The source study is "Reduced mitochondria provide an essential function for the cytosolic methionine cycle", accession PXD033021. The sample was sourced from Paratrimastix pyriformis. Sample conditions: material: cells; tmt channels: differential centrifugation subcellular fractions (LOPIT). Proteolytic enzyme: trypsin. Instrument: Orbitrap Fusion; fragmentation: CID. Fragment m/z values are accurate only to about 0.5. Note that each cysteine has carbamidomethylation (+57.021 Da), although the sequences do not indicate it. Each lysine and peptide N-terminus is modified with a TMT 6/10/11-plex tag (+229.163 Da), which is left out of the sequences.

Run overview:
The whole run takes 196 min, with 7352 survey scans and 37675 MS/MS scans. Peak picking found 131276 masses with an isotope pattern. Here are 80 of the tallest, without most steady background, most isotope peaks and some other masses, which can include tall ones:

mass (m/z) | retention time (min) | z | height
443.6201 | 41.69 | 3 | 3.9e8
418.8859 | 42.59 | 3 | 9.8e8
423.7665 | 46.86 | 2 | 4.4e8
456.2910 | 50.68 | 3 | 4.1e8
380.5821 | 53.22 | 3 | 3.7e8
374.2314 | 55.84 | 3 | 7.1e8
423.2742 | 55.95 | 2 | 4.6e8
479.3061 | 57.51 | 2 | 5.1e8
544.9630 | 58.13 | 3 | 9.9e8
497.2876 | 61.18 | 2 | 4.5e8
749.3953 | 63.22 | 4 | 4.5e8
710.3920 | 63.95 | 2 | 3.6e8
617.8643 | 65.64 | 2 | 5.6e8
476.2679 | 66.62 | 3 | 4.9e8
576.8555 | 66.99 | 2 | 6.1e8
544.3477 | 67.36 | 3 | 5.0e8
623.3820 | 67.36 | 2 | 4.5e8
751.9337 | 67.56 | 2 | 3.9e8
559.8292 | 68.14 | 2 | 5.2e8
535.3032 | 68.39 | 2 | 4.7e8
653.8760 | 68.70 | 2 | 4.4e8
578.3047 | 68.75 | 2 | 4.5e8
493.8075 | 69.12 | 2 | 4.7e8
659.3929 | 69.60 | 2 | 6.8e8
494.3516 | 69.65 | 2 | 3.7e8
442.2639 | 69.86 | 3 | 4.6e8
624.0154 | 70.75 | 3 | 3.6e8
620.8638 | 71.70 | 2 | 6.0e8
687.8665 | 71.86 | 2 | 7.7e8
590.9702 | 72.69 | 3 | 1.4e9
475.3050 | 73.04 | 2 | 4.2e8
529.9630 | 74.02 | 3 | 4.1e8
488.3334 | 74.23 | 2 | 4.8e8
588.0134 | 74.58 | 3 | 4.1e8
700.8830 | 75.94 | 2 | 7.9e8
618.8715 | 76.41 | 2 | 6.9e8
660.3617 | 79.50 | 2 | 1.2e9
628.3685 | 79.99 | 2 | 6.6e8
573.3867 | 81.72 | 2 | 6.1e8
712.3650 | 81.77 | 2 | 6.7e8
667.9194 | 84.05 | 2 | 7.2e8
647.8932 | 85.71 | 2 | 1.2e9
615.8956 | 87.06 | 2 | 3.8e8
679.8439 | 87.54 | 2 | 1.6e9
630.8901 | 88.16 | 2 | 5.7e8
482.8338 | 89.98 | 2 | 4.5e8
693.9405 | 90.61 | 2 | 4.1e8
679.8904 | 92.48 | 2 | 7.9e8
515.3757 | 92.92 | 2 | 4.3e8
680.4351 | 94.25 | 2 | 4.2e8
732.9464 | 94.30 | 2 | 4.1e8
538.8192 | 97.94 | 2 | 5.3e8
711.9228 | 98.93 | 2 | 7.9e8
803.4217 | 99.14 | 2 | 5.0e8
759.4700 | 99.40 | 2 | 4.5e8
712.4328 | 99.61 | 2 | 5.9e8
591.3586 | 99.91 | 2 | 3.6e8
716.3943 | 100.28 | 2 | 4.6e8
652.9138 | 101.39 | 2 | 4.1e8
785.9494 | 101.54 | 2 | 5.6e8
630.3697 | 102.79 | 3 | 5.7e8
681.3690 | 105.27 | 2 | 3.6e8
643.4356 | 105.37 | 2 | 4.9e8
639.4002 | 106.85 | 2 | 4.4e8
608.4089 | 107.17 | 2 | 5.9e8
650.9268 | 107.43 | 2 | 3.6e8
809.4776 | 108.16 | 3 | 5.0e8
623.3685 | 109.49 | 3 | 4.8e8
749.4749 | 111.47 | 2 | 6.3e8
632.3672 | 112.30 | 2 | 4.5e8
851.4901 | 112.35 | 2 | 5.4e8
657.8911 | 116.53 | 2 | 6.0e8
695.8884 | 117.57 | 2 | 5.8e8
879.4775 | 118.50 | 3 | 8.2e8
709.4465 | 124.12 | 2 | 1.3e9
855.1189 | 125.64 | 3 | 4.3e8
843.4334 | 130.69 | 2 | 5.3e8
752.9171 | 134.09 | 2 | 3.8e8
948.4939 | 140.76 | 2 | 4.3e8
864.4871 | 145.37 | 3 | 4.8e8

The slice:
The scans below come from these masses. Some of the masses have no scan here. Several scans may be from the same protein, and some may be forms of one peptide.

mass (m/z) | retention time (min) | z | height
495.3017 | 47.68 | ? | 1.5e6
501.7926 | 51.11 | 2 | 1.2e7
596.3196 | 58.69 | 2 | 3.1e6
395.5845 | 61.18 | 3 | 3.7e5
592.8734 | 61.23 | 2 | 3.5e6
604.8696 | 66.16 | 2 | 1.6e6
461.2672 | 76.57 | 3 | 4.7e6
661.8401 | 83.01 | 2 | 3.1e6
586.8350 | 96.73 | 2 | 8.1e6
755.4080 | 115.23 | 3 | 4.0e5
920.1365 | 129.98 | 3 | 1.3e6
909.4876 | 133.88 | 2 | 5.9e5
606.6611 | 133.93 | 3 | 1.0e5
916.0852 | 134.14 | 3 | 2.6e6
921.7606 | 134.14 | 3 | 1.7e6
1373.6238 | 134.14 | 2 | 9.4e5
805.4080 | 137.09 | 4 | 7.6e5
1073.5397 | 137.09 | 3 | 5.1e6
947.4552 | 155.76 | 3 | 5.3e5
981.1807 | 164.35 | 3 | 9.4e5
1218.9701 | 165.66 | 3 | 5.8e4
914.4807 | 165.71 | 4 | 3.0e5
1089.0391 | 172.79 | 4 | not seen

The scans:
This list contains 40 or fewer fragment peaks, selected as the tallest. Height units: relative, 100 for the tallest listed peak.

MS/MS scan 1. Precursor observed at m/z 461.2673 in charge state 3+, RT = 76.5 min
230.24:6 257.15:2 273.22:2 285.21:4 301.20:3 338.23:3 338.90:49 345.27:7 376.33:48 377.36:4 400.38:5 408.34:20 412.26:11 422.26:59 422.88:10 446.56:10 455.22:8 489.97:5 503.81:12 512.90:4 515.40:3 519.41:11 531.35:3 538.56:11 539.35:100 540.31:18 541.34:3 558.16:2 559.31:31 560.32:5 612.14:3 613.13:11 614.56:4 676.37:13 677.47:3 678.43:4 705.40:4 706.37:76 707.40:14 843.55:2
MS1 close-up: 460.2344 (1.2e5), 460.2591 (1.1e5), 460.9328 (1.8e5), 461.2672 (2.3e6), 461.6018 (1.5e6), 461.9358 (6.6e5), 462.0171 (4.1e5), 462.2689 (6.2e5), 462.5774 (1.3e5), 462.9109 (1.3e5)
Annotated peaks: y1 +K 376.33, y2 +Y 539.35, y3 +H 676.37, y3 2+ 338.90, y4 2+ +F 412.26, y6 2+ +TI 519.41, b1 +D 345.27, b3 +TI 559.31, b4 +F 706.37, b5 +H 843.55, b5 2+ 422.26, b6 2+ +Y 503.81, a3 531.35, y1 13C 377.36, y2 13C 540.31, b3 13C 560.32, y3 13C 677.47, b4 13C 707.40
Peptide: DTIFHYK (near certain)
From: Glycoside hydrolase family protein (PAPYR_10269, A0ABQ8UDK5)

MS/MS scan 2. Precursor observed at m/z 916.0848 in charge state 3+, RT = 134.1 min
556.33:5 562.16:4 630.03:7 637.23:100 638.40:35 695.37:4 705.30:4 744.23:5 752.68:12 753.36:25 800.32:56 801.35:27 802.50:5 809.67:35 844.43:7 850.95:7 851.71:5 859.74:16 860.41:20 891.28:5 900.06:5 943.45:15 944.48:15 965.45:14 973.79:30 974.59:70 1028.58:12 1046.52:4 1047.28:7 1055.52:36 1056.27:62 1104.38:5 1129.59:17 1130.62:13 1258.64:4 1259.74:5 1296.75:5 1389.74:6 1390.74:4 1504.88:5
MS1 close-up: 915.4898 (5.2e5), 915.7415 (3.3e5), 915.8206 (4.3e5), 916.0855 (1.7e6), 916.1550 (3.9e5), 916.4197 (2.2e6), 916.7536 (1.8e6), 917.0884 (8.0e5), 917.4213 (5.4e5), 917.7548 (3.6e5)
Annotated peaks: y5 637.23, y6 +Y 800.32, y8 +DL 1028.58, b2 +YY 556.33, b5 +SSN 844.43, b6 +V 943.45, b9 +GEE 1258.64, b10 +M 1389.74, b10 2+ 695.37, b11 +D 1504.88, b11 2+ 752.68, b13 2+ +LT 859.74, b15 2+ +DL 973.79, b16 2+ +Y 1055.52, b17 2+ +P 1104.38, b13-H2O 2+ 850.95, b16-H2O 2+ 1046.52, y13 2+ or b12 2+ 809.67, y9 or b8 1129.59, y5 13C 638.40, y6 13C 801.35, b10 13C 1390.74
Peptide: YYSSNVGEEMDLTDLYPYDSR (near certain)
From: Ribosome biogenesis protein BOP1 (PAPYR_6258, A0ABQ8UIA5)

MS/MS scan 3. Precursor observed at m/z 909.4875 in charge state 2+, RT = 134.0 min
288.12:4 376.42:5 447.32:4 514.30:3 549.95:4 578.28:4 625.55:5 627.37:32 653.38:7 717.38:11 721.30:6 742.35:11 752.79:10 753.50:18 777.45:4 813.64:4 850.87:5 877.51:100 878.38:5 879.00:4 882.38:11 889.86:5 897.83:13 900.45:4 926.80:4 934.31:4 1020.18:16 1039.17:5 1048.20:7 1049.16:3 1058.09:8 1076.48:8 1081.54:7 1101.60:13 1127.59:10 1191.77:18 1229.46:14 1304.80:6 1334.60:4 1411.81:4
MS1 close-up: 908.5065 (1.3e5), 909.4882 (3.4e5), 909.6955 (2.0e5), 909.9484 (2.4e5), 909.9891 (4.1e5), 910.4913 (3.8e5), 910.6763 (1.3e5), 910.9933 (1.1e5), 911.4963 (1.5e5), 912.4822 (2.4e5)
Annotated peaks: y2 +LR 288.12, y4 +PE 514.30, y5 +I 627.37, y6 +D 742.35, y9 +PFD 1101.60, b5 717.38, b8 +PFD 1076.48, b9 +D 1191.77, b10 +I 1304.80, parent-H2O 2+ 900.45
Peptide: LM[+15.9949]AGVPFDDIPELR (very likely)
From: Uncharacterized protein (PAPYR_8241, A0ABQ8UB27)

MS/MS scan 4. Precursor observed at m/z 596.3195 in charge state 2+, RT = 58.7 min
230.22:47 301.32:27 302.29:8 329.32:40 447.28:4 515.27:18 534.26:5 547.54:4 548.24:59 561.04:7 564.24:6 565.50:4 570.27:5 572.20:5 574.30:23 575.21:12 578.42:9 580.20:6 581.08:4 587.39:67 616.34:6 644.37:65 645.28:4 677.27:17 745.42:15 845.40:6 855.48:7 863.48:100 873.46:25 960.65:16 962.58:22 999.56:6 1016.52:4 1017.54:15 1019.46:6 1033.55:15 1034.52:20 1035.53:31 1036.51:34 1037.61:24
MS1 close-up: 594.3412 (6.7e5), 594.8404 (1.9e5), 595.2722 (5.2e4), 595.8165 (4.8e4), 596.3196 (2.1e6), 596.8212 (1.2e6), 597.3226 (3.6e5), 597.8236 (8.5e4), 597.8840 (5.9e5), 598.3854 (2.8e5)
Annotated peaks: y4 447.28, y5 +T 548.24, y6 +E 677.27, y7 +W 863.48, b1 +V 329.32, b2 +W 515.27, b3 +E 644.37, b4 +T 745.42, b5 +Q 873.46, b6 +S 960.65, b7 +G 1017.54, b5-H2O 855.48, b7-H2O 999.56, a1 301.32, a3 616.34, parent-H2O 2+ 587.39, b3 13C 645.28
Peptide: VWETQSGR (near certain)
From: Dynein assembly factor with WDR repeat domains 1 (PAPYR_5418, A0ABQ8UNJ3)

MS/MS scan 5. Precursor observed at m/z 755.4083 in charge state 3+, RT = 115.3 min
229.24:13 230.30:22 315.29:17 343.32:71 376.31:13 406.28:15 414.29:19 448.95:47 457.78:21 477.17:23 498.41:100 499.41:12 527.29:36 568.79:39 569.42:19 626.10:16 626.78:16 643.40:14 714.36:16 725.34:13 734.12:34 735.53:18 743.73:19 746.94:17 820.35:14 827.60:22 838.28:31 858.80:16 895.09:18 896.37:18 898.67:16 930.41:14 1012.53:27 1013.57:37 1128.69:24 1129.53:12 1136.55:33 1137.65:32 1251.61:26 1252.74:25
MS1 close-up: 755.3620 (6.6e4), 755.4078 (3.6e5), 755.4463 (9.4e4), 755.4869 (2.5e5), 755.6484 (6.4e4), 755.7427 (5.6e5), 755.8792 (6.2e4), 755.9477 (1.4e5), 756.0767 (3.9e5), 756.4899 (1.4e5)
Annotated peaks: y4 406.28, y5 +A 477.17, y11 1136.55, y11 2+ 568.79, y12 +D 1251.61, y12 2+ 626.10, b5 643.40, b6 +A 714.36, b7 +L 827.60, b7 2+ 414.29, b8 2+ +S 457.78, b9 +V 1013.57, b10 +D 1128.69, b15 2+ 838.28, b17 2+ +IA 930.41, b10 13C 1129.53, y12 13C 1252.74
Peptide: GAAITALSVDPTGQYIASGSR (very likely)
From: Ribosome biogenesis protein BOP1 (PAPYR_6258, A0ABQ8UIA5)

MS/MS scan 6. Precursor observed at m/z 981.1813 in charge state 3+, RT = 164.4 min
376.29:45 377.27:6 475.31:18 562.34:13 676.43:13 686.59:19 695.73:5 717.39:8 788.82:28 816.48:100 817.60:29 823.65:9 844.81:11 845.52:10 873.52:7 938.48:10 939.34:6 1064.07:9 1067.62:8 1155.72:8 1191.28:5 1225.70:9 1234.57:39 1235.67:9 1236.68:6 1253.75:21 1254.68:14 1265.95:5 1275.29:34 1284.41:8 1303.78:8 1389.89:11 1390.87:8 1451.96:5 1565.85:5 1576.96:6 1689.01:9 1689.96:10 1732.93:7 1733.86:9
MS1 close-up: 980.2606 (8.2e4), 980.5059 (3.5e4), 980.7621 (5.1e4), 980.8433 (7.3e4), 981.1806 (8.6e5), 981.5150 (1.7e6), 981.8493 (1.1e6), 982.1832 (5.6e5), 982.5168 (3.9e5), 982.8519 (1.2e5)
Annotated peaks: y1 +K 376.29, y2 +V 475.31, y3 +S 562.34, y4 +N 676.43, y5 +F 823.65, y6 +D 938.48, y7 +E 1067.62, y9 +GE 1253.75, b5 717.39, b6 +V 816.48, b9 +PLE 1155.72, b11 +SF 1389.89, b11 2+ 695.73, b12 2+ +W 788.82, b13 +L 1689.01, b13 2+ 844.81, b14 2+ +G 873.52, b20 2+ 1234.57, b11-H2O 2+ 686.59, y1 13C 377.27, b6 13C 817.60, y6 13C 939.34, y9 13C 1254.68, b11 13C 1390.87, b13 13C 1689.96
Peptide: ISESAVPLESFWLGEEDFNSVK (near certain)
From: Uncharacterized protein (PAPYR_8241, A0ABQ8UB27)

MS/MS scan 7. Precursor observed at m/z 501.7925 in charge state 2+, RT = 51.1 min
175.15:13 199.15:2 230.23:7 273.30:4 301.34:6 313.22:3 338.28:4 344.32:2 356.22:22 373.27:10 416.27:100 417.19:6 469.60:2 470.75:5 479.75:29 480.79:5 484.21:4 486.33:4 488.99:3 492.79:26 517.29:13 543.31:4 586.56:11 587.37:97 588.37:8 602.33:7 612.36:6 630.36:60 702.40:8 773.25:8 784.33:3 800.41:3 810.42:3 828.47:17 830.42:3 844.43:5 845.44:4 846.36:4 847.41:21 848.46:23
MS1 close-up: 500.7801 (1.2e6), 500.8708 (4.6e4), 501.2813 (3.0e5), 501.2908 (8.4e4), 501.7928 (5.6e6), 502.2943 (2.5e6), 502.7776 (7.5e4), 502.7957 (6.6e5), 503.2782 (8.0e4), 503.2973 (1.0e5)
Annotated peaks: y1 +R 175.15, y3 +PT 373.27, y4 +L 486.33, y5 +T 587.37, y6 +D 702.40, b1 +A 301.34, b2 +D 416.27, b3 +T 517.29, b4 +L 630.36, b6 +PT 828.47, y3-NH3 356.22, b4-H2O 612.36, b6-H2O 810.42, a1 273.30, parent-H2O 2+ 492.79, b2 13C 417.19, y5 13C 588.37
Peptide: ADTLPTR (near certain)
From: Ribosome biogenesis protein BOP1 (PAPYR_6258, A0ABQ8UIA5)

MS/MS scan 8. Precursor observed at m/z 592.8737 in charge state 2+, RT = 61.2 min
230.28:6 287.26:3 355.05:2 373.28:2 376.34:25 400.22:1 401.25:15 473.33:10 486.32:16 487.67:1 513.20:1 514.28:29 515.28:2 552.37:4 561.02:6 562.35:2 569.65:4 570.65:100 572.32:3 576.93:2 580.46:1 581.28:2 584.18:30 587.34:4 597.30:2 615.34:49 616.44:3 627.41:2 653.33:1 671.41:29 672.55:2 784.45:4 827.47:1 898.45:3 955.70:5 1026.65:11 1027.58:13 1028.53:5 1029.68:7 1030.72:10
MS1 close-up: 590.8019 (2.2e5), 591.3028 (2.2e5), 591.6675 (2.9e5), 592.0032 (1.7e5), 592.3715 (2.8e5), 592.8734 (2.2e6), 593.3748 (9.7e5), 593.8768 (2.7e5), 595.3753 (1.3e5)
Annotated peaks: y1 +K 376.34, y2 +P 473.33, y4 +TP 671.41, y5 +I 784.45, y6 +N 898.45, b1 +G 287.26, b2 +N 401.25, b3 +I 514.28, b4 +T 615.34, y3-H2O 552.37, b4-H2O 597.30, a2 373.28, a3 486.32, a4 587.34, parent-H2O 2+ 584.18, b3 13C 515.28, b4 13C 616.44, y4 13C 672.55
Peptide: GNITPPK (near certain)
From: Glycoside hydrolase family protein (PAPYR_10269, A0ABQ8UDK5)

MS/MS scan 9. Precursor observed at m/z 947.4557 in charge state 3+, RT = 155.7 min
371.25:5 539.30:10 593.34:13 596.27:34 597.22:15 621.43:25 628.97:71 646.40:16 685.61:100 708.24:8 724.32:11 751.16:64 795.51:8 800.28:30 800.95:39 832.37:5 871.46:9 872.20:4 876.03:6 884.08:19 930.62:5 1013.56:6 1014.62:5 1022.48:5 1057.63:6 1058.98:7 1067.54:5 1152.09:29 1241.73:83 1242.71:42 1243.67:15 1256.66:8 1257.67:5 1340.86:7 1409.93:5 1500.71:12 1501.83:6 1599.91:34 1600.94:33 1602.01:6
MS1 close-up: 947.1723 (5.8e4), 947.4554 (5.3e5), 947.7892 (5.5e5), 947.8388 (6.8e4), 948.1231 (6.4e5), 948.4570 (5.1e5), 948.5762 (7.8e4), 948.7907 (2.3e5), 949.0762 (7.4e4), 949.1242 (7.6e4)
Annotated peaks: y3 +PVR 371.25, y5 +PA 539.30, y6 +G 596.27, y7 +Q 724.32, y8 +A 795.51, y10 +SM 1013.56, y12 +PM 1241.73, y12 2+ 621.43, y13 +V 1340.86, y20 2+ 1067.54, b7 1022.48, b8 2+ +Y 593.34, b9 +A 1256.66, b9 2+ 628.97, b10 2+ +L 685.61, b11 +M 1500.71, b11 2+ 751.16, b12 +V 1599.91, b12 2+ 800.28, y6 13C 597.22, y12 13C 1242.71, b9 13C 1257.67, b11 13C 1501.83, b12 13C 1600.94
Peptide: MADCSIDYALMVPMSMAQGPAPVR (very likely)
From: Mannose-1-phosphate guanylyltransferase (PAPYR_3504, A0ABQ8URW0)

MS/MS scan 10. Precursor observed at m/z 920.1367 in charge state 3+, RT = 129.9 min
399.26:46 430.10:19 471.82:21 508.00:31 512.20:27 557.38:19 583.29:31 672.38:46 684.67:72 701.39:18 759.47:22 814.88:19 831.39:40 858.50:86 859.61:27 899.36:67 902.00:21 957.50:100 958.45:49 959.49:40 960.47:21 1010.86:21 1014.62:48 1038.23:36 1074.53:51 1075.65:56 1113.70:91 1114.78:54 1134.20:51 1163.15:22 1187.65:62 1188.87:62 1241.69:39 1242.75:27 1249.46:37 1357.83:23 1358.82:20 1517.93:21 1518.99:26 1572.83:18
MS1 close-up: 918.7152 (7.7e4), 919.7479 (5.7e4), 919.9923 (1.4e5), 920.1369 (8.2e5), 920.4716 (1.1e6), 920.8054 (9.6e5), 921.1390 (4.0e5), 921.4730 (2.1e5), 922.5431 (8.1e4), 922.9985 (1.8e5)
Annotated peaks: y3 +HSR 399.26, y4 +I 512.20, y5 +A 583.29, y7 +FT 831.39, y9 +DQ 1074.53, y10 +L 1187.65, y12 +GI 1357.83, y13 +C 1517.93, y13 2+ 759.47, b4 672.38, b5 +W 858.50, b6 +V 957.50, b7 +G 1014.62, b8 +V 1113.70, b8 2+ 557.38, b9 +Q 1241.69, b10 2+ +C 701.39, b16 2+ 1038.23, b20 2+ 1249.46, b5 13C 859.61, b6 13C 958.45, b8 13C 1114.78, b9 13C 1242.75, y12 13C 1358.82
Peptide: AENQWVGVQCGILDQFTAIHSR (near certain)
From: Galactokinase (PAPYR_6471, A0ABQ8UHN6)

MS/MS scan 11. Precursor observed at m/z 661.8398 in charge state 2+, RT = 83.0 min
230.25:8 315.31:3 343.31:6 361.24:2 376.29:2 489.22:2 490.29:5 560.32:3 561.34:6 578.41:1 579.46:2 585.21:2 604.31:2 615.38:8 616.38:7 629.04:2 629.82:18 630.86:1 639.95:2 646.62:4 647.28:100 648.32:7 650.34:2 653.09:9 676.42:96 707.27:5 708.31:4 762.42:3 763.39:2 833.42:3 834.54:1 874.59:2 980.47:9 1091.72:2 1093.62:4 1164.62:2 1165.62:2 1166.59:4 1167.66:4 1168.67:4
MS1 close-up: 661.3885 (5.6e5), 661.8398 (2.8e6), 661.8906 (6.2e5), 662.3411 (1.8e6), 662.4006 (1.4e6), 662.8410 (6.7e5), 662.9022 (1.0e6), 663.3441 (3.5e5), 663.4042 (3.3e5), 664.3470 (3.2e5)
Annotated peaks: y6 647.28, y7 +D 762.42, y8 +A 833.42, y9 +F 980.47, b1 +I 343.31, b2 +F 490.29, b3 +A 561.34, b4 +D 676.42, b6 +PT 874.59, a1 315.31, parent-H2O 2+ 653.09, y7 13C 763.39, y8 13C 834.54
Peptide: IFADPTGCGR (near certain)
From: Mannose-1-phosphate guanylyltransferase (PAPYR_3504, A0ABQ8URW0)

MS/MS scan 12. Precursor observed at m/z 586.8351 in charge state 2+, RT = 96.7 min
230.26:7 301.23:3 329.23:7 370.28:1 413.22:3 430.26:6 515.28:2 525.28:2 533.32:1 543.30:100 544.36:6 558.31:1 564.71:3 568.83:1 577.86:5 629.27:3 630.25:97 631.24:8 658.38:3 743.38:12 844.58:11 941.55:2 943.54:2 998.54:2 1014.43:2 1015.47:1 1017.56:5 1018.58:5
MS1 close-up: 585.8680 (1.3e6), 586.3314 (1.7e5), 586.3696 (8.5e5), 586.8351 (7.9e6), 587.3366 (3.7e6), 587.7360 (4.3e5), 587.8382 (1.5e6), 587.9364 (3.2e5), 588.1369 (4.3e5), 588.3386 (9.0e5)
Annotated peaks: y4 430.26, y5 +I 543.30, y6 +D 658.38, y7 +W 844.58, b1 +V 329.23, b2 +W 515.28, b3 +D 630.25, b4 +I 743.38, b6 +PT 941.55, b7 +G 998.54, y4-NH3 413.22, y5-H2O 525.28, a1 301.23, parent-H2O 2+ 577.86, y5 13C 544.36, b3 13C 631.24
Peptide: VWDIPTGR (near certain)
From: Ribosome biogenesis protein BOP1 (PAPYR_6258, A0ABQ8UIA5)

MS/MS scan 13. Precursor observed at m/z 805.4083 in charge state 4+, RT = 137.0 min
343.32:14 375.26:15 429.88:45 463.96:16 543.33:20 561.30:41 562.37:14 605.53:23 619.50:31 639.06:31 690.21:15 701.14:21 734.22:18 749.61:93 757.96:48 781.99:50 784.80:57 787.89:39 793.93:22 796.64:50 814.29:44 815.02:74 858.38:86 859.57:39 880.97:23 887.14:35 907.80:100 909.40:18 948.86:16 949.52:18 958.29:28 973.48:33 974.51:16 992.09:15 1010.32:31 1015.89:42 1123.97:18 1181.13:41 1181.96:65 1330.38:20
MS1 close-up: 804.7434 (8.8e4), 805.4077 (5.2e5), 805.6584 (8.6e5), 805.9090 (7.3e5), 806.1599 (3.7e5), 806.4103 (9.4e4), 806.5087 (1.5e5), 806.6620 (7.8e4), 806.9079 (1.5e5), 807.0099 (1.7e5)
Annotated peaks: y3 +EAR 375.26, y4 +W 561.30, y5 +E 690.21, y7 +PA 858.38, y7 2+ 429.88, y8 +D 973.48, y13 2+ 796.64, b1 +I 343.32, b4 2+ +PEK 463.96, b7 2+ +PDV 619.50, b8 2+ +Y 701.14, b9 2+ +N 757.96, b11 2+ +LW 907.80, b12 2+ +T 958.29, b13 2+ +D 1015.89, b15 2+ +DT 1123.97, b16 2+ +D 1181.13, y4-H2O 543.33, b12-NH3 2+ or b12-H2O 2+ 949.52, y4 13C 562.37, y7 13C 859.57, y8 13C 974.51
Peptide: IPEKPDVYNLWTDDTDPAEWEAR (near certain)
From: Ribosome biogenesis protein BOP1 (PAPYR_6258, A0ABQ8UIA5)

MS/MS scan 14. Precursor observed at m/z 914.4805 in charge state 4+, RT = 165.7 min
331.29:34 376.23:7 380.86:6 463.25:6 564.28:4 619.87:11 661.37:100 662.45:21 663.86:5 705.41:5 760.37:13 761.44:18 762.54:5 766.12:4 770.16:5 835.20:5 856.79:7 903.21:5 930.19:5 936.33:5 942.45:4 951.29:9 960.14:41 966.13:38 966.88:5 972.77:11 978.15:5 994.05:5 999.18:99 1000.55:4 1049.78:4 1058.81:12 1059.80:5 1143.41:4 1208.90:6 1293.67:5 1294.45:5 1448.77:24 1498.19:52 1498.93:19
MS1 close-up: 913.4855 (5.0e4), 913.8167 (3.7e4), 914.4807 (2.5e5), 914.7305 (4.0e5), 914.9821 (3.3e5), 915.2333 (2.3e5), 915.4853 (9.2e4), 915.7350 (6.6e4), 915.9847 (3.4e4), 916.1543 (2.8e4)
Annotated peaks: y1 +K 376.23, y2 +S 463.25, y3 +T 564.28, y4 +P 661.37, y4 2+ 331.29, y5 +V 760.37, y5 2+ 380.86, y15 2+ 930.19, y16 2+ +Q 994.05, y17 2+ +E 1058.81, b5 761.44, b9 2+ 619.87, b15 2+ 972.77, b21 2+ 1293.67, b25 2+ 1498.19, y4 13C 662.45, b5 13C 762.54
Peptide: LASIFSENFSTLEQFDIDEAVHTAVPTSK (very likely)
From: Galactokinase (PAPYR_6471, A0ABQ8UHN6)

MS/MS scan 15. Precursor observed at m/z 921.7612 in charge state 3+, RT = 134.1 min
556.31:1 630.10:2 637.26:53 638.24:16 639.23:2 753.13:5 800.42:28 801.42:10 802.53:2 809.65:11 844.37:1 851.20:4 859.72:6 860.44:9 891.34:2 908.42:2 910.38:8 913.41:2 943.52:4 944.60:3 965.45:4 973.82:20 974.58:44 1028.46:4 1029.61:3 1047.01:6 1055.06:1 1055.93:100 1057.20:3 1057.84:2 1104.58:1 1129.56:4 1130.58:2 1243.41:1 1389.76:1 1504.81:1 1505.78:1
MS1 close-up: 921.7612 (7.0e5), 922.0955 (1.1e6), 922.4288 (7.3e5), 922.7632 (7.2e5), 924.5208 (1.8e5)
Annotated peaks: y5 637.26, y6 +Y 800.42, y7 +L 913.41, y8 +D 1028.46, y12 2+ 753.13, y15 2+ +GEE 910.38, b2 +YY 556.31, b6 943.52, y5 13C 638.24, y6 13C 801.42, b6 13C 944.60, y8 13C 1029.61
Peptide: YYSSNVGEEM[+15.9949]DLTDLYPYDSR picked at isotope +1 (very likely)
From: Ribosome biogenesis protein BOP1 (PAPYR_6258, A0ABQ8UIA5)

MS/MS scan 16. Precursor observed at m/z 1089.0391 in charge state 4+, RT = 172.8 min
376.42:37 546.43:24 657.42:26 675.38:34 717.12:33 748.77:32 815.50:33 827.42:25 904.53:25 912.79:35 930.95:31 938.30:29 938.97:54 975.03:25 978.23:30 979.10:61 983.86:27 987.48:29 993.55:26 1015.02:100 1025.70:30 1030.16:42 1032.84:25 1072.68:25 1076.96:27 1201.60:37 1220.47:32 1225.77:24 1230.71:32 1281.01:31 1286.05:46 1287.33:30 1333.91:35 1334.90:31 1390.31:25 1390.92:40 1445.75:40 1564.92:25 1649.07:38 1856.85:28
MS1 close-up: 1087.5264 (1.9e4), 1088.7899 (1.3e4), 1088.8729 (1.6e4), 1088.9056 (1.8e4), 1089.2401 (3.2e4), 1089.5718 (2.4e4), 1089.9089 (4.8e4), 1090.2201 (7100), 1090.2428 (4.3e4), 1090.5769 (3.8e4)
Annotated peaks: none made
Peptide: unknown

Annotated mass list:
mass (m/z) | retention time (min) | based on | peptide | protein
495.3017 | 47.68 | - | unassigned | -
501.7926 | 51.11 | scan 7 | ADTLPTR | Ribosome biogenesis protein BOP1 (A0ABQ8UIA5)
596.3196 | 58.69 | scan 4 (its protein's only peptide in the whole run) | VWETQSGR | Dynein assembly factor with WDR repeat domains 1 (A0ABQ8UNJ3) (rests on one peptide)
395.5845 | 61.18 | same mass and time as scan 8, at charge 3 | GNITPPK | Glycoside hydrolase family protein (A0ABQ8UDK5)
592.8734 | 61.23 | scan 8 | GNITPPK | Glycoside hydrolase family protein (A0ABQ8UDK5)
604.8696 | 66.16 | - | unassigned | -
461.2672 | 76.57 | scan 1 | DTIFHYK | Glycoside hydrolase family protein (A0ABQ8UDK5)
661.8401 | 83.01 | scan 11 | IFADPTGCGR | Mannose-1-phosphate guanylyltransferase (A0ABQ8URW0)
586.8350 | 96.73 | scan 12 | VWDIPTGR | Ribosome biogenesis protein BOP1 (A0ABQ8UIA5)
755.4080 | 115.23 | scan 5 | GAAITALSVDPTGQYIASGSR | Ribosome biogenesis protein BOP1 (A0ABQ8UIA5)
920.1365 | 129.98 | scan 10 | AENQWVGVQCGILDQFTAIHSR | Galactokinase (A0ABQ8UHN6)
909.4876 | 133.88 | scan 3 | LM[+15.9949]AGVPFDDIPELR | Uncharacterized protein (A0ABQ8UB27)
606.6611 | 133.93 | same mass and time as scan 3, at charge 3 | LM[+15.9949]AGVPFDDIPELR | Uncharacterized protein (A0ABQ8UB27)
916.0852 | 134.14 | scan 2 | YYSSNVGEEMDLTDLYPYDSR | Ribosome biogenesis protein BOP1 (A0ABQ8UIA5)
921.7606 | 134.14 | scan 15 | YYSSNVGEEM[+15.9949]DLTDLYPYDSR picked at isotope +1 | Ribosome biogenesis protein BOP1 (A0ABQ8UIA5)
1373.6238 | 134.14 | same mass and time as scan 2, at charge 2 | YYSSNVGEEMDLTDLYPYDSR | Ribosome biogenesis protein BOP1 (A0ABQ8UIA5)
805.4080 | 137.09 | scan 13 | IPEKPDVYNLWTDDTDPAEWEAR | Ribosome biogenesis protein BOP1 (A0ABQ8UIA5)
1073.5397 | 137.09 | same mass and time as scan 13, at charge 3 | IPEKPDVYNLWTDDTDPAEWEAR | Ribosome biogenesis protein BOP1 (A0ABQ8UIA5)
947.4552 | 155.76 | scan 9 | MADCSIDYALMVPMSMAQGPAPVR | Mannose-1-phosphate guanylyltransferase (A0ABQ8URW0)
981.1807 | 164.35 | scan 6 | ISESAVPLESFWLGEEDFNSVK | Uncharacterized protein (A0ABQ8UB27)
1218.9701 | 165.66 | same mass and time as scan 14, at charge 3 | LASIFSENFSTLEQFDIDEAVHTAVPTSK | Galactokinase (A0ABQ8UHN6)
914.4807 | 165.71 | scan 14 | LASIFSENFSTLEQFDIDEAVHTAVPTSK | Galactokinase (A0ABQ8UHN6)
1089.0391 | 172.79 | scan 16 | unassigned | -

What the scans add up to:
- Scans 1 and 8: 2 peptides of Glycoside hydrolase family protein (PAPYR_10269, A0ABQ8UDK5). These scans cover residues 124-137 of its 265 residues.
- Scans 2, 5, 7, 12, 13 and 15: 5 peptides of Ribosome biogenesis protein BOP1 (PAPYR_6258, A0ABQ8UIA5). These scans cover residues 50-70, 109-131, 246-266, 272-279 and 351-357 of its 606 residues.
- Scans 3 and 6: 2 peptides of Uncharacterized protein (PAPYR_8241, A0ABQ8UB27). These scans cover residues 59-80 and 245-258 of its 389 residues.
- Scans 9 and 11: 2 peptides of Mannose-1-phosphate guanylyltransferase (PAPYR_3504, A0ABQ8URW0). These scans cover residues 25-34 and 301-324 of its 482 residues.
- Scans 10 and 14: 2 peptides of Galactokinase (PAPYR_6471, A0ABQ8UHN6). These scans cover residues 64-92 and 179-200 of its 467 residues.